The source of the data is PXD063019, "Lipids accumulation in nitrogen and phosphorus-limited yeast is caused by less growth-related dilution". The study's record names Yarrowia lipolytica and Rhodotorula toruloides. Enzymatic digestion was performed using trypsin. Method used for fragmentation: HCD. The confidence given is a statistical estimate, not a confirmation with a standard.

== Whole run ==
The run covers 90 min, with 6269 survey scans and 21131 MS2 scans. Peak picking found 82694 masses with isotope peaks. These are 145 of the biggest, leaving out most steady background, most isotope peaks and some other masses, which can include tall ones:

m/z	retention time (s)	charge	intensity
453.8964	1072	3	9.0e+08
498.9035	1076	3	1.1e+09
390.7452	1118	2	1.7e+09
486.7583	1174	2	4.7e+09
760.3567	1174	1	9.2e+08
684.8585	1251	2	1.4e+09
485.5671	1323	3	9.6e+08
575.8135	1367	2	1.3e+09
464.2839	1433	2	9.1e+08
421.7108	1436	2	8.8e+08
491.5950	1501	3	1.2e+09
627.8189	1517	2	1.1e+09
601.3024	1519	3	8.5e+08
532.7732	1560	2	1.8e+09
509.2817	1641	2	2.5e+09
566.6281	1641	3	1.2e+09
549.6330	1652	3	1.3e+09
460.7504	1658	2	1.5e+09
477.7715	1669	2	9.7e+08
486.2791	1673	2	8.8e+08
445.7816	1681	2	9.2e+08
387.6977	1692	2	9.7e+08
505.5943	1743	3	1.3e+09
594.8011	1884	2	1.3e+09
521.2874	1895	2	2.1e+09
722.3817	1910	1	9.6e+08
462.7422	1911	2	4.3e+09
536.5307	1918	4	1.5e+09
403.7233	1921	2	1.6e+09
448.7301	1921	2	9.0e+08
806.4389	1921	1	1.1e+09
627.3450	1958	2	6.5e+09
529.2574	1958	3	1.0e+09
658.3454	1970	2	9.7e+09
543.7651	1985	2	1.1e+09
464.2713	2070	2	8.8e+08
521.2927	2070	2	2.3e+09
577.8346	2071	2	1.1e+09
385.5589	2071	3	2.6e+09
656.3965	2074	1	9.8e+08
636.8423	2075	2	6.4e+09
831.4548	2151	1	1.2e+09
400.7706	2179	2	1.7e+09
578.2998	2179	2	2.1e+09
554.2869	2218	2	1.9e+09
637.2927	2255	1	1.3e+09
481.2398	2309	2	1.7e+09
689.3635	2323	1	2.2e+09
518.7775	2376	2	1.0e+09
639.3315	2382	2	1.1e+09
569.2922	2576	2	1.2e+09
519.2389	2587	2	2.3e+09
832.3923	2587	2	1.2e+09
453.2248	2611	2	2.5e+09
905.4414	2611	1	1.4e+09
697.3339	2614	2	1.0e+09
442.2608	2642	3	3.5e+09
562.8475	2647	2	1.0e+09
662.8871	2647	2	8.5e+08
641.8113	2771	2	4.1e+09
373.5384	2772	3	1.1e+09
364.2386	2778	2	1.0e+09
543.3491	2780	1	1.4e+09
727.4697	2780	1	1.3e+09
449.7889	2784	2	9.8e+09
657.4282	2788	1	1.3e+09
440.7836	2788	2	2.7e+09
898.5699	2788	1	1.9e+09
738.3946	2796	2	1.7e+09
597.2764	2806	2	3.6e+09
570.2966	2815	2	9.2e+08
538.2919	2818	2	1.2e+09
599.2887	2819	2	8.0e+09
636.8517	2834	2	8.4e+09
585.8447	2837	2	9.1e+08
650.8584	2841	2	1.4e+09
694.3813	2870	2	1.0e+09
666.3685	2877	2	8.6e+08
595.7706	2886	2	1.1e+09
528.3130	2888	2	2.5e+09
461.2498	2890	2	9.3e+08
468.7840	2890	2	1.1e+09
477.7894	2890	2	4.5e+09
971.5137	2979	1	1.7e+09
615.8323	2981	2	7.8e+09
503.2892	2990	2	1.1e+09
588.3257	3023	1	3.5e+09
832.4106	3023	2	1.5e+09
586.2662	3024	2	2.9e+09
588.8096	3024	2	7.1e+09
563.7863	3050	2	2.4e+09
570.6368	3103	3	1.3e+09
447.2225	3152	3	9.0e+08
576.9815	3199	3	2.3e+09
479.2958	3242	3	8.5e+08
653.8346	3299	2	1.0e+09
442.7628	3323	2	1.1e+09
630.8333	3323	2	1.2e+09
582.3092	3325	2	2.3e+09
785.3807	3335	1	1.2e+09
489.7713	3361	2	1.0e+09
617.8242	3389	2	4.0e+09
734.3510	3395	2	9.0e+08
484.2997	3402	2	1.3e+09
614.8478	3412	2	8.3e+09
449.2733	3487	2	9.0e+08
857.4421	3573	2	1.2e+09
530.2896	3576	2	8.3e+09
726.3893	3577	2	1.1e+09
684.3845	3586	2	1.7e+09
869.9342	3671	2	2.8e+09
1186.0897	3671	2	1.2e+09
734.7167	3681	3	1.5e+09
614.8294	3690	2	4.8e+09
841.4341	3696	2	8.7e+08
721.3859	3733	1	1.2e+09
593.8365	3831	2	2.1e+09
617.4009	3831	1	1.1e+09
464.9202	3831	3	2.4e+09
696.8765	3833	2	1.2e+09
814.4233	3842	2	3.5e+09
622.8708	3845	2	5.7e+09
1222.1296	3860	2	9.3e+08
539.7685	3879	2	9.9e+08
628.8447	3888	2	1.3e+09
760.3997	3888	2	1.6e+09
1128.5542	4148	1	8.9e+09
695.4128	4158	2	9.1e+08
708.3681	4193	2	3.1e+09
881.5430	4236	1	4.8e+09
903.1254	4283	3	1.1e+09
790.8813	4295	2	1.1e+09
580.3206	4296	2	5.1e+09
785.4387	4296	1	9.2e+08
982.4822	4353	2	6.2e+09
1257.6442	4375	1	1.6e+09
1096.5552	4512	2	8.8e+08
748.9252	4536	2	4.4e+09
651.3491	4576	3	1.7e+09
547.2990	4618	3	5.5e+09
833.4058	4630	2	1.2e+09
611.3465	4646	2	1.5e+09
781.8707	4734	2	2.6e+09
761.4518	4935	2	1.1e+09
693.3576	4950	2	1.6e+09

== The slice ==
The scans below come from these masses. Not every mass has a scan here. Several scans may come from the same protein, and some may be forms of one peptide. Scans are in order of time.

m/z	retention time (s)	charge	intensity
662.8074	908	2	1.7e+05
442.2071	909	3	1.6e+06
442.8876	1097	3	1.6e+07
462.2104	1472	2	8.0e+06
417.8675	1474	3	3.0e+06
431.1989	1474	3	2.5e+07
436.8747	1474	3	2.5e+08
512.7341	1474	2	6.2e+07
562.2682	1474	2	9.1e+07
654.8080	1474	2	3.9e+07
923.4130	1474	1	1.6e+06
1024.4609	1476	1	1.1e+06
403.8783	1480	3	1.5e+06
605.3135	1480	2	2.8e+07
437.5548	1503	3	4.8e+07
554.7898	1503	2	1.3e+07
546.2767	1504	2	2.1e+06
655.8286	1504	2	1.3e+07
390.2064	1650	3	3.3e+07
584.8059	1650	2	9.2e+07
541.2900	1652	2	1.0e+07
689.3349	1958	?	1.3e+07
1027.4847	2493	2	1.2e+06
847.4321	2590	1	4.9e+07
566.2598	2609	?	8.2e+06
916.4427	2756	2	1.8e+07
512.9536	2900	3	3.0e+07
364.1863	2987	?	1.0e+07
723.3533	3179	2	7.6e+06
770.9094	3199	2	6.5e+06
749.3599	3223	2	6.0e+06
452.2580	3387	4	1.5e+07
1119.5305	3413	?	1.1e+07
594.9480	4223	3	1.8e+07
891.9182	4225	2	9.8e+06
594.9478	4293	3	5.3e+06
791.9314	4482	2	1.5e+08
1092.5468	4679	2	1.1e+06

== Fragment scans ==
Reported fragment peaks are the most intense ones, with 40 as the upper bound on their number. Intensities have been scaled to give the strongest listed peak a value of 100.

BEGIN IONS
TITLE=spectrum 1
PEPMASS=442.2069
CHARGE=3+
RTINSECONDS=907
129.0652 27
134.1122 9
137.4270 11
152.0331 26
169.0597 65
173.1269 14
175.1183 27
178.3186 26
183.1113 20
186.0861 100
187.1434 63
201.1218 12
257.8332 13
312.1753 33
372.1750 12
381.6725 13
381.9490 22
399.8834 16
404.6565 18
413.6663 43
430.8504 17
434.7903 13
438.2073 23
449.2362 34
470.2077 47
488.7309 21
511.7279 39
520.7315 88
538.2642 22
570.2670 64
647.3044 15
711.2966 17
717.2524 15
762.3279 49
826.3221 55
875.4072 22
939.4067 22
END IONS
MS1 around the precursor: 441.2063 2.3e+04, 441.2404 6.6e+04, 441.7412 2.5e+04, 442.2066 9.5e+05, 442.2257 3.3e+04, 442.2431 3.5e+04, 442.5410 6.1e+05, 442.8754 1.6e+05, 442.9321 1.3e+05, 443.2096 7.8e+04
Peak identities: 175.12 (y1 +R), 312.18 (y2 +H), 449.24 (y3 +H), 711.30 (y5 +M(ox)D), 826.32 (y6 +D), 413.67 (y6++), 939.41 (y7 +I), 470.21 (y7++), 520.73 (y8++ +T), 570.27 (y9++ +V), 186.09 (b2 +GQ), 762.33 (y6-CH4SO), 404.66 (y6-H2O++), 875.41 (y7-CH4SO), 438.21 (y7-CH4SO++), 488.73 (y8-CH4SO++), 511.73 (y8-H2O++), 538.26 (y9-CH4SO++), 169.06 (b2-NH3), 173.13 (int. VT-CO), 183.11 (int. VT-H2O), 201.12 (int. VT)
Putative IDs:
1. GQVTIDM(ox)DHHR (confidence 99%)
From: Eukaryotic translation initiation factor 3 subunit F (RHTO0S_02e01442g, A0A061AGY6)

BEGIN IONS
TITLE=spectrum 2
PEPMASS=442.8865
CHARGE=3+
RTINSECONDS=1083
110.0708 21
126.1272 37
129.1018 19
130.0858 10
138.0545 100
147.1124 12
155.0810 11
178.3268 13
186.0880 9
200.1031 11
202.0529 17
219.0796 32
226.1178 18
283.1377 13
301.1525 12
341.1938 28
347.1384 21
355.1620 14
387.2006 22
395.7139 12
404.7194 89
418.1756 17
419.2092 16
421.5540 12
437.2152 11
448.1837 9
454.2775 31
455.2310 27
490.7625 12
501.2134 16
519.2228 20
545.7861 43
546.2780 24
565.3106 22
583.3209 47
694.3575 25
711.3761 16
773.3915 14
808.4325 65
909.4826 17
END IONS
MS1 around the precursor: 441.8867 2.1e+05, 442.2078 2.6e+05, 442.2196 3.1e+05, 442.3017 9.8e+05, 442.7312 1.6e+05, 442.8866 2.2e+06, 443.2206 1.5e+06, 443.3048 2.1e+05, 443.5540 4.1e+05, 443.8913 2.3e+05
Peak identities: 147.11 (y1 +K), 341.19 (y3 +GH), 454.28 (y4 +L), 583.32 (y5 +E), 711.38 (y6 +Q), 808.43 (y7 +P), 404.72 (y7++), 909.48 (y8 +T), 490.76 (y9++ +A), 419.21 (y11+++ +M(ox)Q), 219.08 (b2 +AM(ox)), 347.14 (b3 +Q), 418.18 (b4 +A), 519.22 (b5 +T), 129.10 (y1-H2O), 130.09 (y1-NH3), 565.31 (y5-H2O), 694.36 (y6-NH3), 395.71 (y7-H2O++), 545.79 (y10-H2O++), 546.28 (y10-NH3++), 155.08 (b2-CH4SO), 283.14 (b3-CH4SO), 501.21 (b5-H2O), 421.55 (parent-CH4SO+++), 437.22 (parent-NH3+++), 200.10 (int. QA), 226.12 (int. PQ), 301.15 (int. QAT), 355.16 (int. PQE), 448.18 (int. M(ox)QAT), 110.07 (imm(H))
Putative IDs:
1. AM(ox)QATPQELGHK (confidence 99%)
From: FGENESH: predicted gene_12.179 protein (FGENESH: predicted gene_12.179, A0A0K3CMF4)

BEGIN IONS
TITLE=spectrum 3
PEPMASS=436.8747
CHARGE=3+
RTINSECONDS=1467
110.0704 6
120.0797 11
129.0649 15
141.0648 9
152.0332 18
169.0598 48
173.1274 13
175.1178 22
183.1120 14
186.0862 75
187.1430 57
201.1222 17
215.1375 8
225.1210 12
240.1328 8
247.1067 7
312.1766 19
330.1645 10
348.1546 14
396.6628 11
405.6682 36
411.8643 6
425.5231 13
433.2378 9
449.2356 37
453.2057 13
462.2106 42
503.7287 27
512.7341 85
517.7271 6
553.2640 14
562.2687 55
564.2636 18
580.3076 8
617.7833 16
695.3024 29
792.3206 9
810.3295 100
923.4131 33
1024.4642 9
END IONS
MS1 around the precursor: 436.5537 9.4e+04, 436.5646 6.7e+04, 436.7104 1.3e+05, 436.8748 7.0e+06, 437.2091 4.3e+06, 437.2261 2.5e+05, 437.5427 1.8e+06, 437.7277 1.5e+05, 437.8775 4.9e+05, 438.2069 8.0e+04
Compared with scan 1, the neutral mass is about 16.00 Da lighter. Shared peaks include scan 1's b2, y1, y2 and y3. Shifted by that mass, divided by the ion's charge: scan 1's y5 to 695.30, y6 to 810.33, y6++ to 405.67, y7 to 923.41, y7++ to 462.21.
Peak identities: 175.12 (y1 +R), 312.18 (y2 +H), 449.24 (y3 +H), 225.12 (y3++), 564.26 (y4 +D), 695.30 (y5 +M), 348.15 (y5++), 810.33 (y6 +D), 405.67 (y6++), 923.41 (y7 +I), 462.21 (y7++), 1024.46 (y8 +T), 512.73 (y8++), 562.27 (y9++ +V), 186.09 (b2 +GQ), 792.32 (y6-H2O), 396.66 (y6-H2O++), 453.21 (y7-H2O++), 503.73 (y8-H2O++), 553.26 (y9-H2O++), 617.78 (y10-NH3++), 169.06 (b2-NH3), 173.13 (int. VT-CO), 183.11 (int. VT-H2O), 187.14 (int. TI-CO), 201.12 (int. VT), 215.14 (int. TI), 330.16 (int. TID), 110.07 (imm(H))
Putative IDs:
1. GQVTIDMDHHR (confidence 99%)
From: Eukaryotic translation initiation factor 3 subunit F (RHTO0S_02e01442g, A0A061AGY6)

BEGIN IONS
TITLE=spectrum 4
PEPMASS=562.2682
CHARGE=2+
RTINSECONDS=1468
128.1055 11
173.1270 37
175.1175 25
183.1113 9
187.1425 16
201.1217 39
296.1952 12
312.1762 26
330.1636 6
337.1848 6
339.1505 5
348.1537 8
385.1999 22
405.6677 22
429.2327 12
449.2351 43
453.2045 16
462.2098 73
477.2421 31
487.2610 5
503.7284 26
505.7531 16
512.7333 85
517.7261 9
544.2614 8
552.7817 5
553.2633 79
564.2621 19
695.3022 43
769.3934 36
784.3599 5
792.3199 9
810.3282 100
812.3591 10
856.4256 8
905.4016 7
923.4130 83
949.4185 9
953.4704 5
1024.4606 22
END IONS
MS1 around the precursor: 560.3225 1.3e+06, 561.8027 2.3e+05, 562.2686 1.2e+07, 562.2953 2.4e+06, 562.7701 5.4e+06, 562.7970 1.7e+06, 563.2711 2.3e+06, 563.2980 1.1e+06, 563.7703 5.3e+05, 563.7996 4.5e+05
Against scan 3, the neutral mass is about 185.08 Da lighter. The two peak together, so the shorter may have broken off the longer in the ion source. The peaks in common include scan 3's y5, y5++, y6, y6++, y7, y7++, y8 and y8++.
Peak identities: 175.12 (y1 +R), 312.18 (y2 +H), 449.24 (y3 +H), 564.26 (y4 +D), 695.30 (y5 +M), 348.15 (y5++), 810.33 (y6 +D), 405.67 (y6++), 923.41 (y7 +I), 462.21 (y7++), 1024.46 (y8 +T), 512.73 (y8++), 201.12 (b2 +VT), 429.23 (b4 +ID), 812.36 (b7 +MDH), 949.42 (b8 +H), 339.15 (y5-H2O++), 792.32 (y6-H2O), 905.40 (y7-H2O), 453.20 (y7-H2O++), 503.73 (y8-H2O++), 183.11 (b2-H2O), 296.20 (b3-H2O), 173.13 (a2), 784.36 (a7), 553.26 (parent-H2O++), 330.16 (int. TID)
Putative IDs:
1. VTIDMDHHR (confidence 99%)
From: Eukaryotic translation initiation factor 3 subunit F (RHTO0S_02e01442g, A0A061AGY6)

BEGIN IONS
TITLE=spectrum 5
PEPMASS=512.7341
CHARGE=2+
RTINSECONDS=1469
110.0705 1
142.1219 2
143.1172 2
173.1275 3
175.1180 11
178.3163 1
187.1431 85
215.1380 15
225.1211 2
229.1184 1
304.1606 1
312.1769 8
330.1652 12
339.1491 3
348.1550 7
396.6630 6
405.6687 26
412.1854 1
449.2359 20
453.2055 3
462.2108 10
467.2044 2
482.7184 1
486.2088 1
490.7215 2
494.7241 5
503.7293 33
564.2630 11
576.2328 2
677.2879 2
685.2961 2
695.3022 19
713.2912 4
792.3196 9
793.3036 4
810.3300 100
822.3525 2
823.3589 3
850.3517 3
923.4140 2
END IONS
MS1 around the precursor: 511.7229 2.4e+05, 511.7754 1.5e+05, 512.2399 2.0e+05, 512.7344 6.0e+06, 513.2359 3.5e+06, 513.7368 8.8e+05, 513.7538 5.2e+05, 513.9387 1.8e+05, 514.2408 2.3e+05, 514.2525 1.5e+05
Compared with scan 4, this peptide measures about 99.07 Da lighter. The two peak together, so the shorter may have broken off the longer in the ion source. Recurring here: scan 4's y3, y4, y5, y5++, y6, y6++, y7 and y7++. Moved by the same mass: scan 4's b4 to 330.17 (b3 here), b7 to 713.29 (b6 here), b8 to 850.35 (b7 here).
Peak identities: 175.12 (y1 +R), 312.18 (y2 +H), 449.24 (y3 +H), 564.26 (y4 +D), 695.30 (y5 +M), 348.16 (y5++), 810.33 (y6 +D), 405.67 (y6++), 923.41 (y7 +I), 462.21 (y7++), 215.14 (b2 +TI), 330.17 (b3 +D), 576.23 (b5 +MD), 713.29 (b6 +H), 850.35 (b7 +H), 677.29 (y5-H2O), 339.15 (y5-H2O++), 792.32 (y6-H2O), 793.30 (y6-NH3), 396.66 (y6-H2O++), 453.21 (y7-H2O++), 187.14 (a2), 685.30 (a6), 822.35 (a7), 503.73 (parent-H2O++), 229.12 (int. ID), 110.07 (imm(H))
Putative IDs:
1. TIDMDHHR (confidence 99%)
From: Eukaryotic translation initiation factor 3 subunit F (RHTO0S_02e01442g, A0A061AGY6)

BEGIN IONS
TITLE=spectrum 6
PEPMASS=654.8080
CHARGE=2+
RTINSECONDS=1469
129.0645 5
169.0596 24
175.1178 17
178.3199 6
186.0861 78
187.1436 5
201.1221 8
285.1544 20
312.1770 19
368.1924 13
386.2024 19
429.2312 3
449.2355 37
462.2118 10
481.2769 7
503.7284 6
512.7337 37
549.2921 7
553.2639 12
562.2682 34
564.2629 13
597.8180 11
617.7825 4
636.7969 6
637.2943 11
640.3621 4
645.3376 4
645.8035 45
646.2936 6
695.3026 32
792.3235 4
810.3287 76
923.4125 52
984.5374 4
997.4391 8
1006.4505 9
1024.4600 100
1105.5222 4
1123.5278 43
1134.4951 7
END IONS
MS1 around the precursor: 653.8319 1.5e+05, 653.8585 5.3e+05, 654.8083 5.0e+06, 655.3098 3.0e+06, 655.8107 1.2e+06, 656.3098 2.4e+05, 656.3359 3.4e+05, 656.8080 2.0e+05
The same neutral mass as scan 3, at another charge and at about the same time. The peaks in common include that scan's y4, y5, y6, y7, y7++, y8, y8++ and y9++.
Peak identities: 175.12 (y1 +R), 312.18 (y2 +H), 449.24 (y3 +H), 564.26 (y4 +D), 695.30 (y5 +M), 810.33 (y6 +D), 923.41 (y7 +I), 462.21 (y7++), 1024.46 (y8 +T), 512.73 (y8++), 1123.53 (y9 +V), 562.27 (y9++), 186.09 (b2 +GQ), 285.15 (b3 +V), 386.20 (b4 +T), 997.44 (b9), 1134.50 (b10 +H), 792.32 (y6-H2O), 1006.45 (y8-H2O), 503.73 (y8-H2O++), 1105.52 (y9-H2O), 553.26 (y9-H2O++), 617.78 (y10-NH3++), 169.06 (b2-NH3), 368.19 (b4-H2O), 481.28 (b5-H2O), 645.80 (parent-H2O++), 646.29 (parent-NH3++), 201.12 (int. VT), 429.23 (int. VTID)
Putative IDs:
1. GQVTIDMDHHR (confidence 99%)
From: Eukaryotic translation initiation factor 3 subunit F (RHTO0S_02e01442g, A0A061AGY6)

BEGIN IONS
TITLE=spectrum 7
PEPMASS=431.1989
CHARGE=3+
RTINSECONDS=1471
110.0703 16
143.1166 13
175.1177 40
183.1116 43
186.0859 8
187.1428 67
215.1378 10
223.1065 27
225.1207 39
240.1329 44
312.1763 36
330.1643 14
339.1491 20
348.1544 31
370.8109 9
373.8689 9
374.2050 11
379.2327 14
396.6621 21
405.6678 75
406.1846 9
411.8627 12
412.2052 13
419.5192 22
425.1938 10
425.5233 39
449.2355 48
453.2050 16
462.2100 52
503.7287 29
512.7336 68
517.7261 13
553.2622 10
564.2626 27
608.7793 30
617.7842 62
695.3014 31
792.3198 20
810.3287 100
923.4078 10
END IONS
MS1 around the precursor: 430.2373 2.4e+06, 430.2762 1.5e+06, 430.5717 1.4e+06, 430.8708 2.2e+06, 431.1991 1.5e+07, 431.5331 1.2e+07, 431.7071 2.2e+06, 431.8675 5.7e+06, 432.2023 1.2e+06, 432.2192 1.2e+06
Against scan 6, the neutral mass is about 17.03 Da lighter. Recurring here: scan 6's y2, y3, y4, y5, y6, y7, y7++ and y8++.
Peak identities: 175.12 (y1 +R), 312.18 (y2 +H), 449.24 (y3 +H), 225.12 (y3++), 564.26 (y4 +D), 695.30 (y5 +M), 348.15 (y5++), 810.33 (y6 +D), 405.67 (y6++), 923.41 (y7 +I), 462.21 (y7++), 512.73 (y8++ +T), 617.78 (y10++ +Q(-nh3)V), 339.15 (y5-H2O++), 792.32 (y6-H2O), 396.66 (y6-H2O++), 453.21 (y7-H2O++), 503.73 (y8-H2O++), 553.26 (y9-H2O++), 608.78 (y10-H2O++), 240.13 (a3), 425.19 (parent-H2O+++), 425.52 (parent-NH3+++), 187.14 (int. TI-CO), 215.14 (int. TI), 330.16 (int. TID), 110.07 (imm(H))
Putative IDs:
1. GQ(-nh3)VTIDMDHHR (confidence 60%)
2. none of these (confidence 40%)
From: Eukaryotic translation initiation factor 3 subunit F (RHTO0S_02e01442g, A0A061AGY6), if the peptide is right

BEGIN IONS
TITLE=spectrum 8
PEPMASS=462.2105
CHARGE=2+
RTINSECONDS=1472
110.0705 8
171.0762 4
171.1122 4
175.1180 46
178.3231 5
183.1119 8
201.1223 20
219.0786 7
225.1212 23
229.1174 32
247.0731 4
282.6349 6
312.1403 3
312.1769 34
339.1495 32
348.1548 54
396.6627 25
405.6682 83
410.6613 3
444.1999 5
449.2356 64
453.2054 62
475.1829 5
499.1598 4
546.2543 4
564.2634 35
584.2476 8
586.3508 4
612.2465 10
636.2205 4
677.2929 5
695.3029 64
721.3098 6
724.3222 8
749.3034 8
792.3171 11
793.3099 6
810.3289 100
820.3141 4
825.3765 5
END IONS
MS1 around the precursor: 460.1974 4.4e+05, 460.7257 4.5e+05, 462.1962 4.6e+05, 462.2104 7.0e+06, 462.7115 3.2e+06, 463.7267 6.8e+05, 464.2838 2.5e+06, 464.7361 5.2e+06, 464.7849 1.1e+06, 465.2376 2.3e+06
Compared with scan 5, the neutral mass is about 101.05 Da lighter. The peaks in common include that scan's y1, y2, y3, y4, y5, y5++, y6 and y6++. Moved by the same mass: scan 5's b3 to 229.12 (b2 here), b5 to 475.18 (b4 here), b6 to 612.25 (b5 here), b7 to 749.30 (b6 here).
Peak identities: 175.12 (y1 +R), 312.18 (y2 +H), 449.24 (y3 +H), 564.26 (y4 +D), 282.63 (y4++), 695.30 (y5 +M), 348.15 (y5++), 810.33 (y6 +D), 405.67 (y6++), 229.12 (b2 +ID), 475.18 (b4 +MD), 612.25 (b5 +H), 749.30 (b6 +H), 546.25 (y4-H2O), 677.29 (y5-H2O), 339.15 (y5-H2O++), 792.32 (y6-H2O), 793.31 (y6-NH3), 396.66 (y6-H2O++), 201.12 (a2), 584.25 (a5), 721.31 (a6), 453.21 (parent-H2O++), 219.08 (int. DM-CO), 247.07 (int. DM), 499.16 (int. DMDH), 110.07 (imm(H))
Putative IDs:
1. IDMDHHR (confidence 99%)
From: Eukaryotic translation initiation factor 3 subunit F (RHTO0S_02e01442g, A0A061AGY6)

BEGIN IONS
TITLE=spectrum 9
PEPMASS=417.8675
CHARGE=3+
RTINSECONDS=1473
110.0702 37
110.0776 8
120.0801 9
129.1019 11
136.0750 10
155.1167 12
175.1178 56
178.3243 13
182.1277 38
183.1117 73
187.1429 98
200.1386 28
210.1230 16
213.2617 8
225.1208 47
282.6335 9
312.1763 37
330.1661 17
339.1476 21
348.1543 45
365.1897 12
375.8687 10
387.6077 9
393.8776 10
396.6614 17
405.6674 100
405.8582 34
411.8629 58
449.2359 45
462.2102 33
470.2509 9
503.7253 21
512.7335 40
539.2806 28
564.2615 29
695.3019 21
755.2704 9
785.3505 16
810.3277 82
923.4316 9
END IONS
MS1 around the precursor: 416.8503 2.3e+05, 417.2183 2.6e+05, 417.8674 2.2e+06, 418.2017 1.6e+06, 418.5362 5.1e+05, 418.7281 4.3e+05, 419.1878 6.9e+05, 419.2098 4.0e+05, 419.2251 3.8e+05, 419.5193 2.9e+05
Compared with scan 6, this peptide measures about 57.02 Da lighter. The two peak together, so the shorter may have broken off the longer in the ion source. The peaks in common include scan 6's y1, y2, y3, y4, y5, y6, y7++ and y8++.
Peak identities: 175.12 (y1 +R), 312.18 (y2 +H), 449.24 (y3 +H), 225.12 (y3++), 564.26 (y4 +D), 282.63 (y4++), 695.30 (y5 +M), 348.15 (y5++), 810.33 (y6 +D), 405.67 (y6++), 462.21 (y7++ +I), 512.73 (y8++ +T), 339.15 (y5-H2O++), 396.66 (y6-H2O++), 503.73 (y8-H2O++), 210.12 (b2-H2O), 539.28 (b5-H2O), 785.35 (b7-H2O), 200.14 (a2), 411.86 (parent-H2O+++), 330.17 (int. TID), 110.07 (imm(H))
Putative IDs:
1. QVTIDMDHHR (confidence 99%)
From: Eukaryotic translation initiation factor 3 subunit F (RHTO0S_02e01442g, A0A061AGY6)

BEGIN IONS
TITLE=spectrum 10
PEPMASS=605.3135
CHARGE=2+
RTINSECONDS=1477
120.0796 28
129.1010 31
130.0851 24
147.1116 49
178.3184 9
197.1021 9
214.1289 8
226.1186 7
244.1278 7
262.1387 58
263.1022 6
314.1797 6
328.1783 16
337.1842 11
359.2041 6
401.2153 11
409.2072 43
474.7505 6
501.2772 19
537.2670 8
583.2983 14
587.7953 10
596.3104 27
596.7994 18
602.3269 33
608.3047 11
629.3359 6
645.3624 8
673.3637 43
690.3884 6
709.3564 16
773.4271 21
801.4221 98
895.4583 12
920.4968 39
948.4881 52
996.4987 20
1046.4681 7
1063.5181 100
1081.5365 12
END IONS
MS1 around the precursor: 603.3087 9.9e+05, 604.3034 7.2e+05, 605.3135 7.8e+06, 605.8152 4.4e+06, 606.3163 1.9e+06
Peak identities: 147.11 (y1 +K), 262.14 (y2 +D), 409.21 (y3 +F), 537.27 (y4 +Q), 608.30 (y5 +A), 709.36 (y6 +T), 895.46 (y8 +SV), 996.50 (y9 +T), 214.13 (b2 +GR), 501.28 (b5 +TSV), 602.33 (b6 +T), 673.36 (b7 +A), 337.18 (b7++), 801.42 (b8 +Q), 401.22 (b8++), 948.49 (b9 +F), 474.75 (b9++), 1063.52 (b10 +D), 129.10 (y1-H2O), 130.09 (y1-NH3), 244.13 (y2-H2O), 197.10 (b2-NH3), 328.18 (b7-H2O++), 773.43 (a8), 920.50 (a9), 596.31 (parent-H2O++), 596.80 (parent-NH3++), 263.10 (int. FD), 120.08 (imm(F))
Putative IDs:
1. GRTSVTAQFDK (confidence 99%)
From: BY PROTMAP: gi|647395232|emb|CDR36495.1| RHTO0S02e02938g1_1 [Rhodosporidium toruloides] (FGENESH: predicted gene_17.175, A0A0K3CVV4)

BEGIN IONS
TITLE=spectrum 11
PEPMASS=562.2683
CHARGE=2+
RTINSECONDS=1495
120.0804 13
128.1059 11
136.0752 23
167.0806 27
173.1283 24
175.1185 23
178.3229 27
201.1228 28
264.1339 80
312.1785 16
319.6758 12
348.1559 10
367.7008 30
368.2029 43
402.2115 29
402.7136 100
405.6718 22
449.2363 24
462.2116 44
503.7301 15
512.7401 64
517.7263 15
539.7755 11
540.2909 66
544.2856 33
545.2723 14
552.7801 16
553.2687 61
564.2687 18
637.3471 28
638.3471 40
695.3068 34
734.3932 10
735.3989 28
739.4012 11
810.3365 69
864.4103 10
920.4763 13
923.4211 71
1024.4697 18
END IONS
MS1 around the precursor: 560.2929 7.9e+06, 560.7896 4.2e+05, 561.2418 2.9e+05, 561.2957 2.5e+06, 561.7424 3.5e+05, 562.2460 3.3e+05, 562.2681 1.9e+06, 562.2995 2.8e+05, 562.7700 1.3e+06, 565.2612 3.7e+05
Same precursor as scan 4 and at about the same time. Shared peaks include scan 4's y5, y5++, y6, y6++, y7, y7++, y8 and y8++.
Peak identities: 175.12 (y1 +R), 312.18 (y2 +H), 449.24 (y3 +H), 564.27 (y4 +D), 695.31 (y5 +M), 348.16 (y5++), 810.34 (y6 +D), 405.67 (y6++), 923.42 (y7 +I), 462.21 (y7++), 1024.47 (y8 +T), 512.74 (y8++), 201.12 (b2 +VT), 503.73 (y8-H2O++), 173.13 (a2), 553.27 (parent-H2O++)
Putative IDs:
1. VTIDMDHHR (confidence 99%)
From: Eukaryotic translation initiation factor 3 subunit F (RHTO0S_02e01442g, A0A061AGY6)

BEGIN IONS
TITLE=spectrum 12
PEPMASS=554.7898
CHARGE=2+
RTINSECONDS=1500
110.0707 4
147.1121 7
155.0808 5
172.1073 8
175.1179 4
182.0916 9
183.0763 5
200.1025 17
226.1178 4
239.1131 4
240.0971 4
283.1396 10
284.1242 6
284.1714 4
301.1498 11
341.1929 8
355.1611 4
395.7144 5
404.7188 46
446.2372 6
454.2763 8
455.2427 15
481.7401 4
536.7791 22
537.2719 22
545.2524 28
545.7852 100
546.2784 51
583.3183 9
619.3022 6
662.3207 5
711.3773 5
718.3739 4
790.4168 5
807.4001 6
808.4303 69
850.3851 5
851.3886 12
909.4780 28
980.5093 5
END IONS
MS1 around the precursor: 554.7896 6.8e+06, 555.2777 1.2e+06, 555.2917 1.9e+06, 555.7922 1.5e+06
Relative to scan 2, the neutral mass is about 218.07 Da lighter. Recurring here: scan 2's y1, y3, y4, y5, y6, y7, y7++ and y8. Moved by the same mass: that scan's b4 to 200.10 (b2 here), b5 to 301.15 (b3 here).
Peak identities: 147.11 (y1 +K), 284.17 (y2 +H), 341.19 (y3 +G), 454.28 (y4 +L), 583.32 (y5 +E), 711.38 (y6 +Q), 808.43 (y7 +P), 404.72 (y7++), 909.48 (y8 +T), 455.24 (y8++), 980.51 (y9 +A), 200.10 (b2 +QA), 301.15 (b3 +T), 481.74 (b9++), 790.42 (y7-H2O), 395.71 (y7-H2O++), 446.24 (y8-H2O++), 182.09 (b2-H2O), 183.08 (b2-NH3), 283.14 (b3-H2O), 284.12 (b3-NH3), 807.40 (b8-H2O), 172.11 (a2), 545.79 (parent-H2O++), 546.28 (parent-NH3++), 226.12 (int. PQ), 355.16 (int. PQE), 662.32 (int. PQELGH), 110.07 (imm(H))
Putative IDs:
1. QATPQELGHK (confidence 99%)
From: FGENESH: predicted gene_12.179 protein (FGENESH: predicted gene_12.179, A0A0K3CMF4)

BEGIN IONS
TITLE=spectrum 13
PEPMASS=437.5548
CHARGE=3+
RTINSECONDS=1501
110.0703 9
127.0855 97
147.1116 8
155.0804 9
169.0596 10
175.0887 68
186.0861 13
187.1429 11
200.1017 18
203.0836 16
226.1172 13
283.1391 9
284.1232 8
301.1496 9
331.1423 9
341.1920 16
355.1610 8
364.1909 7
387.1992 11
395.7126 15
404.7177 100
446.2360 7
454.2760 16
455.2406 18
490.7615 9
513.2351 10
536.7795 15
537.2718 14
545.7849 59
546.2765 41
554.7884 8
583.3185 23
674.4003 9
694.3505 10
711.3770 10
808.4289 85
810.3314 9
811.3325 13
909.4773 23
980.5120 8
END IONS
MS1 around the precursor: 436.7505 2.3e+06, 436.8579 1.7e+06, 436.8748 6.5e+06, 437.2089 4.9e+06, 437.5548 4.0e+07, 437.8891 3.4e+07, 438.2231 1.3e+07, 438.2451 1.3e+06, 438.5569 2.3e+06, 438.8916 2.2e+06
Compared with scan 2, the neutral mass is about 16.00 Da lighter. Recurring here: scan 2's y3, y4, y5, y6, y7, y7++, y8 and y9++. Moved by the same mass: that scan's b2 to 203.08, b3 to 331.14.
Peak identities: 147.11 (y1 +K), 341.19 (y3 +GH), 454.28 (y4 +L), 583.32 (y5 +E), 711.38 (y6 +Q), 808.43 (y7 +P), 404.72 (y7++), 909.48 (y8 +T), 455.24 (y8++), 980.51 (y9 +A), 490.76 (y9++), 554.79 (y10++ +Q), 203.08 (b2 +AM), 331.14 (b3 +Q), 694.35 (y6-NH3), 395.71 (y7-H2O++), 446.24 (y8-H2O++), 545.78 (y10-H2O++), 546.28 (y10-NH3++), 175.09 (a2), 200.10 (int. QA), 226.12 (int. PQ), 283.14 (int. QAT-H2O), 301.15 (int. QAT), 355.16 (int. PQE), 110.07 (imm(H))
Putative IDs:
1. AMQATPQELGHK (confidence 99%)
From: FGENESH: predicted gene_12.179 protein (FGENESH: predicted gene_12.179, A0A0K3CMF4)

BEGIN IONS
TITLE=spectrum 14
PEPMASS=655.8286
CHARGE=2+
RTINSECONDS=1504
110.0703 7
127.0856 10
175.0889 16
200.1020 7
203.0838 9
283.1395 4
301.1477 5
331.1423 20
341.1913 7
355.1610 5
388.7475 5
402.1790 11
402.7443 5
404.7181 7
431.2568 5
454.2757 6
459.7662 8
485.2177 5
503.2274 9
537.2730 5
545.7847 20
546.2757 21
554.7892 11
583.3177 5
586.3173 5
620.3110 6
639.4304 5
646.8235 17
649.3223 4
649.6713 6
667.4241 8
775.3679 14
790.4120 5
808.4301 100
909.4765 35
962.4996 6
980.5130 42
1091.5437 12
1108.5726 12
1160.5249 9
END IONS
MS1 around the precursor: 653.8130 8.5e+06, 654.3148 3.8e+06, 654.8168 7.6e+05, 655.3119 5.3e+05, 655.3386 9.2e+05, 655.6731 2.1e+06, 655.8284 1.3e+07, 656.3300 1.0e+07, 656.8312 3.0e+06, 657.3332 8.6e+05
Same neutral mass as scan 13, in a different charge state and at about the same time. Shared peaks include that scan's y3, y4, y5, y7, y7++, y8, y9 and y10++.
Peak identities: 341.19 (y3 +GHK), 454.28 (y4 +L), 583.32 (y5 +E), 808.43 (y7 +PQ), 404.72 (y7++), 909.48 (y8 +T), 980.51 (y9 +A), 1108.57 (y10 +Q), 554.79 (y10++), 620.31 (y11++ +M), 203.08 (b2 +AM), 331.14 (b3 +Q), 402.18 (b4 +A), 503.23 (b5 +T), 790.41 (y7-H2O), 962.50 (y9-H2O), 1091.54 (y10-NH3), 545.78 (y10-H2O++), 546.28 (y10-NH3++), 485.22 (b5-H2O), 175.09 (a2), 646.82 (parent-H2O++), 200.10 (int. QA), 283.14 (int. QAT-H2O), 301.15 (int. QAT), 355.16 (int. PQE), 110.07 (imm(H))
Putative IDs:
1. AMQATPQELGHK (confidence 99%)
From: FGENESH: predicted gene_12.179 protein (FGENESH: predicted gene_12.179, A0A0K3CMF4)

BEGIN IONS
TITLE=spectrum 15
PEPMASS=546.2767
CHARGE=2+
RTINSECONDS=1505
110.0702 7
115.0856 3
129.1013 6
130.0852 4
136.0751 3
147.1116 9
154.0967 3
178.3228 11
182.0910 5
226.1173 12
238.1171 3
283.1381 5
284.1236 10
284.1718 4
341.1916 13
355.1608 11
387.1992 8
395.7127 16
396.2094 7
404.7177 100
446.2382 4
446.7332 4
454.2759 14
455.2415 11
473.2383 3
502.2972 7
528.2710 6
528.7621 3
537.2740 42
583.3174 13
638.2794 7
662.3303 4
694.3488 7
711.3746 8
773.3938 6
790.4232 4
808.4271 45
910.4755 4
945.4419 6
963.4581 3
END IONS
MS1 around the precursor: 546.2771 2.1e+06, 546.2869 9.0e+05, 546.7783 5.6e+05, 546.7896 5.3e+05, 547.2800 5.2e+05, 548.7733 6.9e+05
Against scan 12, this peptide measures about 17.03 Da lighter. The peaks in common include that scan's y2, y3, y4, y5, y6, y7, y7++ and y8++. Moved by the same mass: scan 12's b3 to 284.12.
Peak identities: 147.11 (y1 +K), 284.17 (y2 +H), 341.19 (y3 +G), 454.28 (y4 +L), 583.32 (y5 +E), 711.37 (y6 +Q), 808.43 (y7 +P), 404.72 (y7++), 455.24 (y8++ +T), 284.12 (b3 +(pyro)-QAT), 638.28 (b6 +PQE), 945.44 (b9 +LGH), 129.10 (y1-H2O), 130.09 (y1-NH3), 694.35 (y6-NH3), 790.42 (y7-H2O), 395.71 (y7-H2O++), 396.21 (y7-NH3++), 446.24 (y8-H2O++), 446.73 (y8-NH3++), 537.27 (parent-H2O++), 226.12 (int. PQ), 355.16 (int. PQE), 110.07 (imm(H))
Putative IDs:
1. (pyro)-QATPQELGHK (confidence 99%)
From: FGENESH: predicted gene_12.179 protein (FGENESH: predicted gene_12.179, A0A0K3CMF4)

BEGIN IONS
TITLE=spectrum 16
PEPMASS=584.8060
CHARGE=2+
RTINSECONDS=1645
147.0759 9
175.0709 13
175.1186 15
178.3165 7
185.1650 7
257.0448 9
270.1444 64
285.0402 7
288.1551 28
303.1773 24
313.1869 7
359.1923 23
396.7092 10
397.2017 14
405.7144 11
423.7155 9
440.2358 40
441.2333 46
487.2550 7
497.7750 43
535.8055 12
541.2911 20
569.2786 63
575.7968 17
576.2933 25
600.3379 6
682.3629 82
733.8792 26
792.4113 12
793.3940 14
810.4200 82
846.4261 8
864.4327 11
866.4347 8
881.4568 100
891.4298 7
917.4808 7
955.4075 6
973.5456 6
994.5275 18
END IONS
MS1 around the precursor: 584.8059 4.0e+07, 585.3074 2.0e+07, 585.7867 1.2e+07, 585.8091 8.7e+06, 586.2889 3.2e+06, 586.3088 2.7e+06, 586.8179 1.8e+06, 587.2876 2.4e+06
Peak identities: 175.12 (y1 +R), 303.18 (y2 +Q), 440.24 (y3 +H), 569.28 (y4 +E), 682.36 (y5 +L), 810.42 (y6 +Q), 405.71 (y6++), 881.46 (y7 +A), 441.23 (y7++), 497.78 (y8++ +L), 541.29 (y9++ +S), 175.07 (b2 +SS), 288.16 (b3 +L), 359.19 (b4 +A), 487.26 (b5 +Q), 600.34 (b6 +L), 866.43 (b8 +EH), 792.41 (y6-H2O), 793.39 (y6-NH3), 396.71 (y6-H2O++), 397.20 (y6-NH3++), 864.43 (y7-NH3), 270.14 (b3-H2O), 147.08 (a2), 575.80 (parent-H2O++), 576.29 (parent-NH3++), 313.19 (int. LAQ)
Putative IDs:
1. SSLAQLEHQR (confidence 99%)
From: Breast carcinoma amplified sequence 2 (Rt10032_c07g3199, A0A511KFP3)

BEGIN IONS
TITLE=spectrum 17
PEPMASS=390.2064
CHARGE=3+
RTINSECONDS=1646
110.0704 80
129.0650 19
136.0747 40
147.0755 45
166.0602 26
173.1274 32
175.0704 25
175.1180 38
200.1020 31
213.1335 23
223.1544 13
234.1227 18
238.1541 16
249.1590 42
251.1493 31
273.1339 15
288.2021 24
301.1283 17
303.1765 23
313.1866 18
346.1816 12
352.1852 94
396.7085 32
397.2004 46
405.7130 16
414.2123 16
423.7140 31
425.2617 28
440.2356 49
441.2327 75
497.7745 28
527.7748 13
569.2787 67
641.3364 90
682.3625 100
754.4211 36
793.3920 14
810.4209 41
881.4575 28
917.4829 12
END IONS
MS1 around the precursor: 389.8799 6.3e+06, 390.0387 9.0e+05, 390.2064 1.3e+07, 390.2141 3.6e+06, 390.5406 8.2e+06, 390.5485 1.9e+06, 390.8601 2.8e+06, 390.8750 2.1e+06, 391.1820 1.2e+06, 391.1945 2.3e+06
Same neutral mass as scan 16, in a different charge state and at about the same time. The peaks in common include that scan's y3, y4, y5, y6, y6++, y7, y7++ and y8++.
Peak identities: 175.12 (y1 +R), 303.18 (y2 +Q), 440.24 (y3 +H), 569.28 (y4 +E), 682.36 (y5 +L), 810.42 (y6 +Q), 405.71 (y6++), 881.46 (y7 +A), 441.23 (y7++), 497.77 (y8++ +L), 175.07 (b2 +SS), 793.39 (y6-NH3), 396.71 (y6-H2O++), 397.20 (y6-NH3++), 147.08 (a2), 200.10 (int. AQ), 313.19 (int. LAQ), 110.07 (imm(H))
Putative IDs:
1. SSLAQLEHQR (confidence 99%)
From: Breast carcinoma amplified sequence 2 (Rt10032_c07g3199, A0A511KFP3)
Probably mixed in: IHYISEHIR [z=3] - 251.15 (b2), 288.20 (y2), 414.21 (b3), 425.26 (y3), 641.34 (y5), 754.42 (y6), 917.48 (y7)

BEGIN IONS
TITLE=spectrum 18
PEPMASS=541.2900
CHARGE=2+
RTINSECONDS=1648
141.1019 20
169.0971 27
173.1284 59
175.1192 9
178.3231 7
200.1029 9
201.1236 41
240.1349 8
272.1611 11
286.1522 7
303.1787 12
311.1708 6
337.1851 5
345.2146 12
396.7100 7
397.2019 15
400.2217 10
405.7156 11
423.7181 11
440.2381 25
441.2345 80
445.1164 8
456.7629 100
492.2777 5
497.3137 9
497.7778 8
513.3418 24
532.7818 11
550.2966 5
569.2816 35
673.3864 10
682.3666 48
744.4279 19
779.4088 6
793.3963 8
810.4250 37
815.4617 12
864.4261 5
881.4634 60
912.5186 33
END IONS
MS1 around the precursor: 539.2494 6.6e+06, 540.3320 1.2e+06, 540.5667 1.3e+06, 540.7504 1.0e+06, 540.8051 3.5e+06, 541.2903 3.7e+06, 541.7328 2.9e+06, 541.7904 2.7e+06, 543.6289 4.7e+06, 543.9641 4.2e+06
Compared with scan 17, this peptide measures about 87.03 Da lighter. Recurring here: that scan's y3, y4, y5, y6, y6++, y7, y7++ and y8++.
Peak identities: 175.12 (y1 +R), 303.18 (y2 +Q), 440.24 (y3 +H), 569.28 (y4 +E), 682.37 (y5 +L), 810.43 (y6 +Q), 405.72 (y6++), 881.46 (y7 +A), 441.23 (y7++), 497.78 (y8++ +L), 201.12 (b2 +SL), 272.16 (b3 +A), 400.22 (b4 +Q), 779.41 (b7 +LEH), 286.15 (y2-NH3), 793.40 (y6-NH3), 396.71 (y6-H2O++), 397.20 (y6-NH3++), 173.13 (a2), 532.78 (parent-NH3++), 200.10 (int. AQ)
Putative IDs:
1. SLAQLEHQR (confidence 99%)
From: Breast carcinoma amplified sequence 2 (Rt10032_c07g3199, A0A511KFP3)

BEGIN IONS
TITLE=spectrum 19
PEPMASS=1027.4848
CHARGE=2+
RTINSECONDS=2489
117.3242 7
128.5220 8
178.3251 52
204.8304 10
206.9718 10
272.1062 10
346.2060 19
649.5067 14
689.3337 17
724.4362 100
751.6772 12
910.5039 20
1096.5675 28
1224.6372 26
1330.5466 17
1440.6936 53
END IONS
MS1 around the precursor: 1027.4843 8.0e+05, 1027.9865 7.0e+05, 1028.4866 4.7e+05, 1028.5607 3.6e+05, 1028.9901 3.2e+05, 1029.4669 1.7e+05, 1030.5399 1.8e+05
Peak identities: 346.21 (y4), 724.44 (y8), 910.50 (y10 +GE), 1096.57 (y12 +GE), 1224.64 (y14 +GA), 1440.69 (y16 +SE), 1330.55 (b15)
Putative IDs:
1. AGAEGEVSEGAGEGEPPALGAAK (confidence 90%)
From: FGENESH: predicted gene_12.179 protein (FGENESH: predicted gene_12.179, A0A0K3CMF4)

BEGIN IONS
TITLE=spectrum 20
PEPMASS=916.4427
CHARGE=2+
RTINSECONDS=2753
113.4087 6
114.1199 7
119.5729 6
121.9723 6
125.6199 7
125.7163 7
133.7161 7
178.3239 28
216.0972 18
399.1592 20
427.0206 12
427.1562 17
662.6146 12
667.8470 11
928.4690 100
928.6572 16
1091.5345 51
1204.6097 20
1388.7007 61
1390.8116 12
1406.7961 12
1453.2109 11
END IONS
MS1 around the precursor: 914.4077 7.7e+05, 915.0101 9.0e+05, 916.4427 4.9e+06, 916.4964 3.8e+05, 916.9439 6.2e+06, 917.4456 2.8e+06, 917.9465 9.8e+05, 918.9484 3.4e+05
Peak identities: 928.47 (y8), 1091.53 (y9 +Y), 1204.61 (y10 +L), 1388.70 (y12 +PS), 216.10 (b2 +SQ), 427.16 (b4-NH3)
Putative IDs:
1. SQNNPSLYPEQDLAQK (confidence 90%)
From: C3H1-type domain-containing protein (FGENESH: predicted gene_8.367, A0A0K3CN95)

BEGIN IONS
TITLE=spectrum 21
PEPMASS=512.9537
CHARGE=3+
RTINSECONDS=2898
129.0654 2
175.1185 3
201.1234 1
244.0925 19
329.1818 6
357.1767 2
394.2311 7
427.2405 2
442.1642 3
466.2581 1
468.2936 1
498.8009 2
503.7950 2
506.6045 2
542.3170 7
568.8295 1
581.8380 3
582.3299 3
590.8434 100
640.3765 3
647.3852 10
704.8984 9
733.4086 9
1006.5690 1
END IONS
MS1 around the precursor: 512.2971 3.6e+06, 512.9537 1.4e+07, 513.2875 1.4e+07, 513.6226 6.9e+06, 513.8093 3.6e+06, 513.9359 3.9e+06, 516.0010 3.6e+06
Peak identities: 175.12 (y1 +R), 640.38 (y6), 498.80 (y9++ +SLR), 542.32 (y10++ +S), 590.84 (y11++ +P), 647.39 (y12++ +L), 704.90 (y13++ +D), 733.41 (y14++ +G), 129.07 (b2 +AG), 244.09 (b3 +D), 357.18 (b4 +L), 468.29 (y4-H2O), 581.84 (y11-H2O++), 582.33 (y11-NH3++), 329.18 (a4), 201.12 (int. SL)
Putative IDs:
1. AGDLPSSLRPGTPLR (confidence 99%)
From: Galactose oxidase (FGENESH: predicted gene_13.137, A0A0K3CT90)

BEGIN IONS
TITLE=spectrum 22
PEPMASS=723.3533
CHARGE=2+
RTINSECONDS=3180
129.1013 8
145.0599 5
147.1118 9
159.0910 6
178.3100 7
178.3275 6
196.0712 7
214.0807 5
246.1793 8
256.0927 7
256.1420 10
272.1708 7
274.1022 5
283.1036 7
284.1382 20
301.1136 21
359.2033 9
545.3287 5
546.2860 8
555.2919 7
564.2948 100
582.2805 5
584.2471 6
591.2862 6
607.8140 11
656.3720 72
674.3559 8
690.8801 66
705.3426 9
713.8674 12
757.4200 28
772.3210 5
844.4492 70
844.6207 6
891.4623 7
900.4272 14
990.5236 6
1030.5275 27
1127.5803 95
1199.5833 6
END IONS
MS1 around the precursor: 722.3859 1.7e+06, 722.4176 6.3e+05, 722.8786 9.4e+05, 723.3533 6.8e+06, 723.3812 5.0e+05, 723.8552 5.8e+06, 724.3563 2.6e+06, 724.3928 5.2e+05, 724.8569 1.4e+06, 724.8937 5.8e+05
Peak identities: 272.17 (y2 +PR), 359.20 (y3 +S), 656.37 (y6 +PSL), 757.42 (y7 +T), 844.45 (y8 +S), 1030.53 (y9 +W), 1127.58 (y10 +P), 564.29 (y10++), 607.81 (y11++ +S), 145.06 (b2 +GS), 555.29 (y10-H2O++), 214.08 (b3-H2O), 301.11 (b4-H2O), 584.25 (b6-H2O), 772.32 (b8-H2O), 256.14 (int. PW-CO), 284.14 (int. PW), 159.09 (imm(W))
Putative IDs:
1. GSSSPWSTPSLSPR (confidence 99%)
From: Galactose oxidase (FGENESH: predicted gene_13.137, A0A0K3CT90)

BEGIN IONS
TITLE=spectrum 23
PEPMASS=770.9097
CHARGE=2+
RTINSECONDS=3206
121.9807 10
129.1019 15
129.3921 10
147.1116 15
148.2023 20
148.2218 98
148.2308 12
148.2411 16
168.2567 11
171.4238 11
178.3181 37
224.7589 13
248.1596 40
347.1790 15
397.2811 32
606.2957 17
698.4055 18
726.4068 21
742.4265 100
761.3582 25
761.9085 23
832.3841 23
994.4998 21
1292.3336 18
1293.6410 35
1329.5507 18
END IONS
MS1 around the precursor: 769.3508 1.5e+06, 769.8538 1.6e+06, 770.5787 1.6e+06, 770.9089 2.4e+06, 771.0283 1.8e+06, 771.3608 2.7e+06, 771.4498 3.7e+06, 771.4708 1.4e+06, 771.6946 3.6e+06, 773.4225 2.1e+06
Peak identities: no ion series assigned
Putative IDs: no reliable match

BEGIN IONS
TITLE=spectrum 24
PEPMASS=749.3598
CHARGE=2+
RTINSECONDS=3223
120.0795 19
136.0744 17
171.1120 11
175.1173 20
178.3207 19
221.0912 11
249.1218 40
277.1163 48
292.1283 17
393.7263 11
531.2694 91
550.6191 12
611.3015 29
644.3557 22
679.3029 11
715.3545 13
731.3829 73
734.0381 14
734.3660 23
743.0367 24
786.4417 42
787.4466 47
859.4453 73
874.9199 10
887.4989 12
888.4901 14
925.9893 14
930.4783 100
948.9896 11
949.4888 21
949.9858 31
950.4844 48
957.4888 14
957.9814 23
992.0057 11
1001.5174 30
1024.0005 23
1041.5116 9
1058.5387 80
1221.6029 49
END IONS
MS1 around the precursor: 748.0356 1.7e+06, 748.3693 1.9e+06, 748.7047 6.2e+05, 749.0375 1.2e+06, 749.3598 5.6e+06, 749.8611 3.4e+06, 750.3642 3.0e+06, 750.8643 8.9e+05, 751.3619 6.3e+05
Peak identities: 175.12 (y1 +R), 531.27 (y5), 644.36 (y6 +L), 731.38 (y7 +S), 859.45 (y8 +Q), 930.48 (y9 +A), 1001.52 (y10 +A), 1058.54 (y11 +G), 1221.60 (y12 +Y), 611.30 (y12++), 277.12 (b2 +FE), 1041.51 (y11-NH3), 249.12 (a2), 221.09 (int. YG), 292.13 (int. YGA), 120.08 (imm(F)), 136.07 (imm(Y))
Putative IDs:
1. FEYGAAQSLPAGMR (confidence 99%)
From: Uncharacterized protein (FGENESH: predicted gene_7.223, A0A0K3CH97)

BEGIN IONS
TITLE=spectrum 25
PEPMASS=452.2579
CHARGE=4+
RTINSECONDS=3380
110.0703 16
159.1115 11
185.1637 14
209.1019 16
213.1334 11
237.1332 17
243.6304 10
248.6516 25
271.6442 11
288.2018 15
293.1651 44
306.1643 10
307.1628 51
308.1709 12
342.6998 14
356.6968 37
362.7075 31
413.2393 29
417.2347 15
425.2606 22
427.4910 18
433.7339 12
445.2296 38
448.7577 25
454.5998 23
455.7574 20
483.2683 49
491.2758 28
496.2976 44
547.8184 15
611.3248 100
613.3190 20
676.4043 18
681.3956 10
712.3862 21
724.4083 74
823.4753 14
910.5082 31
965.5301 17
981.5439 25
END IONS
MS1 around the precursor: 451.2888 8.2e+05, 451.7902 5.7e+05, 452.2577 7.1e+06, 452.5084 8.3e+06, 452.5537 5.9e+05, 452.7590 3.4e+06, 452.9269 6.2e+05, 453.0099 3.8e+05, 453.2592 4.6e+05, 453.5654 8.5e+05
Peak identities: 288.20 (y2 +LR), 425.26 (y3 +H), 213.13 (y3++), 496.30 (y4 +A), 248.65 (y4++), 611.32 (y5 +D), 306.16 (y5++), 724.41 (y6 +L), 362.71 (y6++), 823.48 (y7 +V), 910.51 (y8 +S), 455.76 (y8++), 981.54 (y9 +A), 491.28 (y9++), 547.82 (y10++ +L), 681.40 (y13++ +PAV), 454.60 (y13+++), 427.49 (y16++++ +HAH), 237.13 (b2 +VH), 308.17 (b3 +A), 445.23 (b4 +H), 271.64 (b5++ +P), 613.32 (b6 +A), 307.16 (b6++), 712.39 (b7 +V), 356.70 (b7++), 413.24 (b8++ +L), 448.76 (b9++ +A), 965.53 (b10-H2O), 483.27 (b10-H2O++), 417.23 (a4), 209.10 (int. HA), 110.07 (imm(H))
Putative IDs:
1. VHAHPAVLASVLDAHLR (confidence 99%)
From: Eukaryotic translation initiation factor 3 subunit F (RHTO0S_02e01442g, A0A061AGY6)

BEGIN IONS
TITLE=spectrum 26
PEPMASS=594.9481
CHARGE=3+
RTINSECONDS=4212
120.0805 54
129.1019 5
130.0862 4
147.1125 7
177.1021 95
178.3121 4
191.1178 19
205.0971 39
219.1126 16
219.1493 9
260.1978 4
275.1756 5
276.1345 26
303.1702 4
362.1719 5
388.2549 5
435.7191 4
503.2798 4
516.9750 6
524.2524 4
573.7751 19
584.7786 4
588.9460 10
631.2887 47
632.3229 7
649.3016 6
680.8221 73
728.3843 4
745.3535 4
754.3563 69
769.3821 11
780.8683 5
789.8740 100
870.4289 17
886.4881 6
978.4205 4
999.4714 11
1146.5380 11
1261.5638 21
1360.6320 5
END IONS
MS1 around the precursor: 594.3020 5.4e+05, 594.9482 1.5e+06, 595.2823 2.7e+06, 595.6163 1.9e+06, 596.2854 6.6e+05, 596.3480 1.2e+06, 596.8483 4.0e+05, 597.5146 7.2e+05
Peak identities: 147.11 (y1 +K), 260.20 (y2 +L), 388.25 (y3 +Q), 503.28 (y4 +D), 632.32 (y5 +E), 769.38 (y6 +H), 870.43 (y7 +T), 435.72 (y7++), 999.47 (y8 +E), 1146.54 (y9 +F), 573.78 (y9++), 1261.56 (y10 +D), 631.29 (y10++), 1360.63 (y11 +V), 680.82 (y11++), 754.36 (y12++ +F), 789.87 (y13++ +A), 205.10 (b2 +GF), 276.13 (b3 +A), 129.10 (y1-H2O), 130.09 (y1-NH3), 745.35 (y12-H2O++), 780.87 (y13-H2O++), 177.10 (a2), 588.95 (parent-H2O+++), 191.12 (int. FA-CO), 219.11 (int. FA), 362.17 (int. FVD), 120.08 (imm(F))
Putative IDs:
1. GFAFVDFETHEDQLK (confidence 99%)
From: FGENESH: predicted gene_12.179 protein (FGENESH: predicted gene_12.179, A0A0K3CMF4)

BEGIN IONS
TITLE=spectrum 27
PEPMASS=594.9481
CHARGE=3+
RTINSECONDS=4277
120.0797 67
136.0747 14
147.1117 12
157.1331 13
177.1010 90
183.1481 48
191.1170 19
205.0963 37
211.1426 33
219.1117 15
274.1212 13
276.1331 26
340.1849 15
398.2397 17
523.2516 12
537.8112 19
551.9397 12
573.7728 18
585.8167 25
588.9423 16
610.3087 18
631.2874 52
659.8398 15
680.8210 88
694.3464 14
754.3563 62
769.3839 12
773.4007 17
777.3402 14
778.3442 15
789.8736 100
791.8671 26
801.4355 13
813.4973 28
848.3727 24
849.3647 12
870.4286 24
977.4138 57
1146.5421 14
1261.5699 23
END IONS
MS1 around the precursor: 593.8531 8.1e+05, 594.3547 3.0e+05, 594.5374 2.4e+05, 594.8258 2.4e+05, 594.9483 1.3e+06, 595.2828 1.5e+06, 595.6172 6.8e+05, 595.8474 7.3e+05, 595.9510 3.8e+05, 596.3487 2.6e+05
Same precursor as scan 26. Shared peaks include scan 26's y7, y9, y9++, y10, y10++, y11++, y12++ and y13++.
Peak identities: 147.11 (y1 +K), 769.38 (y6), 870.43 (y7 +T), 1146.54 (y9 +FE), 573.77 (y9++), 1261.57 (y10 +D), 631.29 (y10++), 680.82 (y11++ +V), 754.36 (y12++ +F), 789.87 (y13++ +A), 205.10 (b2 +GF), 276.13 (b3 +A), 177.10 (a2), 588.94 (parent-H2O+++), 191.12 (int. FA-CO), 219.11 (int. FA), 120.08 (imm(F))
Putative IDs:
1. GFAFVDFETHEDQLK (confidence 99%)
From: FGENESH: predicted gene_12.179 protein (FGENESH: predicted gene_12.179, A0A0K3CMF4)

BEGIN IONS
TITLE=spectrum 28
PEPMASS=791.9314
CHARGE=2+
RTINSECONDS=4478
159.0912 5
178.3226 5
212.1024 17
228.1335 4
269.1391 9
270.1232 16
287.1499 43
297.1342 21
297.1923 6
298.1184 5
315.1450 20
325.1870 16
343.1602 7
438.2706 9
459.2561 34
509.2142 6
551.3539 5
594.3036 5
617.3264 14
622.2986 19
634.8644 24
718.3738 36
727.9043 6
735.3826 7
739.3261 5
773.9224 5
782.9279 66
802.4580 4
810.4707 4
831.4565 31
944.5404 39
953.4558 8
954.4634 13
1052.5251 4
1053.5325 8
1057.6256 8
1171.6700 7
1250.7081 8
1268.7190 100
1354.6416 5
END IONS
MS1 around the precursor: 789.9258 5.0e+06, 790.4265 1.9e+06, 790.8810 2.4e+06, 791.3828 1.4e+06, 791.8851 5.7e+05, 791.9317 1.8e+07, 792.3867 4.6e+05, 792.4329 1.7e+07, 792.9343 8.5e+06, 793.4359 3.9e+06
Peak identities: 459.26 (y5), 617.33 (y7 +GT), 718.37 (y8 +T), 831.46 (y9 +I), 944.54 (y10 +L), 1057.63 (y11 +I), 1171.67 (y12 +N), 1268.72 (y13 +P), 634.86 (y13++), 727.90 (y14++ +W), 315.15 (b2 +QW), 1250.71 (y13-H2O), 297.13 (b2-H2O), 298.12 (b2-NH3), 509.21 (b4-NH3), 622.30 (b5-NH3), 735.38 (b6-NH3), 287.15 (a2), 782.93 (parent-H2O++), 212.10 (int. PN), 228.13 (int. NI), 325.19 (int. PNI), 438.27 (int. PNIL), 551.35 (int. PNILI), 159.09 (imm(W))
Putative IDs:
1. QWPNILITGTPGTGK (confidence 99%)
From: Adenylate kinase isoenzyme 6 homolog (RHTO0S_01e12552g, A0A061AMU1)

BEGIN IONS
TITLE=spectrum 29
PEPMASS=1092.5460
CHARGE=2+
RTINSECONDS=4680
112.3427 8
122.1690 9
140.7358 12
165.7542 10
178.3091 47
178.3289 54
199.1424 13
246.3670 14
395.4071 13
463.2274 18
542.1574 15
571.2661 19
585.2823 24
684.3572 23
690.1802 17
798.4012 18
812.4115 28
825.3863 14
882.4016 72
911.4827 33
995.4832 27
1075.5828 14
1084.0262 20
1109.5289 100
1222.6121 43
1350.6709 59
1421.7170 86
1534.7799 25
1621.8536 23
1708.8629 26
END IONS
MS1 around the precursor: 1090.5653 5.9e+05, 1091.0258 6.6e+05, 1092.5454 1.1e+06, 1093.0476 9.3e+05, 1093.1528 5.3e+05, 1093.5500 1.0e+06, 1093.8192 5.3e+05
Peak identities: 463.23 (y5), 825.39 (y9), 882.40 (y10 +G), 995.48 (y11 +L), 1109.53 (y12 +N), 1222.61 (y13 +L), 1350.67 (y14 +Q), 1421.72 (y15 +A), 1534.78 (y16 +L), 1621.85 (y17 +S), 1708.86 (y18 +S), 911.48 (y19++ +L), 1075.58 (b11), 1084.03 (parent-NH3++)
Putative IDs:
1. STSSLSSLAQLNLGGSFAGSSGR (confidence 99%)
From: Actin cross-linking (FGENESH: predicted gene_14.115, A0A0K3CM22)

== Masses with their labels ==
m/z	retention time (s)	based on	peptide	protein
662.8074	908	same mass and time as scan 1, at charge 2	GQVTIDM(ox)DHHR	Eukaryotic translation initiation factor 3 subunit F (A0A061AGY6)
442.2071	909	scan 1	GQVTIDM(ox)DHHR	Eukaryotic translation initiation factor 3 subunit F (A0A061AGY6)
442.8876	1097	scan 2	AM(ox)QATPQELGHK	FGENESH: predicted gene_12.179 protein (A0A0K3CMF4)
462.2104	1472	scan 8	IDMDHHR	Eukaryotic translation initiation factor 3 subunit F (A0A061AGY6)
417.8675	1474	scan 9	QVTIDMDHHR	Eukaryotic translation initiation factor 3 subunit F (A0A061AGY6)
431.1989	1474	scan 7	GQ(-nh3)VTIDMDHHR (uncertain)	Eukaryotic translation initiation factor 3 subunit F (A0A061AGY6), if the peptide is right
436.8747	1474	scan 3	GQVTIDMDHHR	Eukaryotic translation initiation factor 3 subunit F (A0A061AGY6)
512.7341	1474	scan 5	TIDMDHHR	Eukaryotic translation initiation factor 3 subunit F (A0A061AGY6)
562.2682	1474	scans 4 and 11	VTIDMDHHR	Eukaryotic translation initiation factor 3 subunit F (A0A061AGY6)
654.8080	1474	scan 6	GQVTIDMDHHR	Eukaryotic translation initiation factor 3 subunit F (A0A061AGY6)
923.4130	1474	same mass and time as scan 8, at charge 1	IDMDHHR	Eukaryotic translation initiation factor 3 subunit F (A0A061AGY6)
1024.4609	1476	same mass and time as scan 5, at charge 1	TIDMDHHR	Eukaryotic translation initiation factor 3 subunit F (A0A061AGY6)
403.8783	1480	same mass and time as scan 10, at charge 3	GRTSVTAQFDK	BY PROTMAP: gi|647395232|emb|CDR36495.1| RHTO0S02e02938g1_1 [Rhodosporidium toruloides] (A0A0K3CVV4)
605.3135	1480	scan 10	GRTSVTAQFDK	BY PROTMAP: gi|647395232|emb|CDR36495.1| RHTO0S02e02938g1_1 [Rhodosporidium toruloides] (A0A0K3CVV4)
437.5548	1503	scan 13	AMQATPQELGHK	FGENESH: predicted gene_12.179 protein (A0A0K3CMF4)
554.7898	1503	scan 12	QATPQELGHK	FGENESH: predicted gene_12.179 protein (A0A0K3CMF4)
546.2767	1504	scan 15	(pyro)-QATPQELGHK	FGENESH: predicted gene_12.179 protein (A0A0K3CMF4)
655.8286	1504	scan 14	AMQATPQELGHK	FGENESH: predicted gene_12.179 protein (A0A0K3CMF4)
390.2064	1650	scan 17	SSLAQLEHQR	Breast carcinoma amplified sequence 2 (A0A511KFP3)
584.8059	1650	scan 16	SSLAQLEHQR	Breast carcinoma amplified sequence 2 (A0A511KFP3)
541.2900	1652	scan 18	SLAQLEHQR	Breast carcinoma amplified sequence 2 (A0A511KFP3)
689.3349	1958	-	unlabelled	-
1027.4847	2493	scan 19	AGAEGEVSEGAGEGEPPALGAAK	FGENESH: predicted gene_12.179 protein (A0A0K3CMF4)
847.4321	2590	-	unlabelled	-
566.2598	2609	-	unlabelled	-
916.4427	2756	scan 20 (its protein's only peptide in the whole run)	SQNNPSLYPEQDLAQK	C3H1-type domain-containing protein (A0A0K3CN95) (rests on one peptide)
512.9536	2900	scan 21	AGDLPSSLRPGTPLR	Galactose oxidase (A0A0K3CT90)
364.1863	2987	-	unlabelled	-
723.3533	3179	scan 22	GSSSPWSTPSLSPR	Galactose oxidase (A0A0K3CT90)
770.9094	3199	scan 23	unlabelled	-
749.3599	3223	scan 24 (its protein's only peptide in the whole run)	FEYGAAQSLPAGMR	Uncharacterized protein (A0A0K3CH97) (rests on one peptide)
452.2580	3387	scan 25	VHAHPAVLASVLDAHLR	Eukaryotic translation initiation factor 3 subunit F (A0A061AGY6)
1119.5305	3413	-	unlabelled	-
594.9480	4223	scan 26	GFAFVDFETHEDQLK	FGENESH: predicted gene_12.179 protein (A0A0K3CMF4)
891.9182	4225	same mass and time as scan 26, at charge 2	GFAFVDFETHEDQLK	FGENESH: predicted gene_12.179 protein (A0A0K3CMF4)
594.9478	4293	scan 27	GFAFVDFETHEDQLK	FGENESH: predicted gene_12.179 protein (A0A0K3CMF4)
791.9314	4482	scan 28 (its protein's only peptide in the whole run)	QWPNILITGTPGTGK	Adenylate kinase isoenzyme 6 homolog (A0A061AMU1) (rests on one peptide)
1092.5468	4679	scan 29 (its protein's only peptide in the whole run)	STSSLSSLAQLNLGGSFAGSSGR	Actin cross-linking (A0A0K3CM22) (rests on one peptide)

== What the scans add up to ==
- Scans 1, 3, 4, 5, 6, 8, 9, 11 and 25: 6 peptides of Eukaryotic translation initiation factor 3 subunit F (RHTO0S_02e01442g, A0A061AGY6). These scans cover residues 23-39 and 78-88 of its 324 residues. Scan 7 may belong here too.
- Scans 2, 12, 13, 14, 15, 19, 26 and 27: 4 peptides of FGENESH: predicted gene_12.179 protein (FGENESH: predicted gene_12.179, A0A0K3CMF4). These scans cover residues 26-37, 222-244 and 309-323 of its 390 residues.
- Scans 16, 17 and 18: 2 peptides of Breast carcinoma amplified sequence 2 (Rt10032_c07g3199, A0A511KFP3). These scans cover residues 114-123 of its 230 residues.
- Scans 21 and 22: 2 peptides of Galactose oxidase (FGENESH: predicted gene_13.137, A0A0K3CT90). These scans cover residues 184-197 and 816-830 of its 840 residues.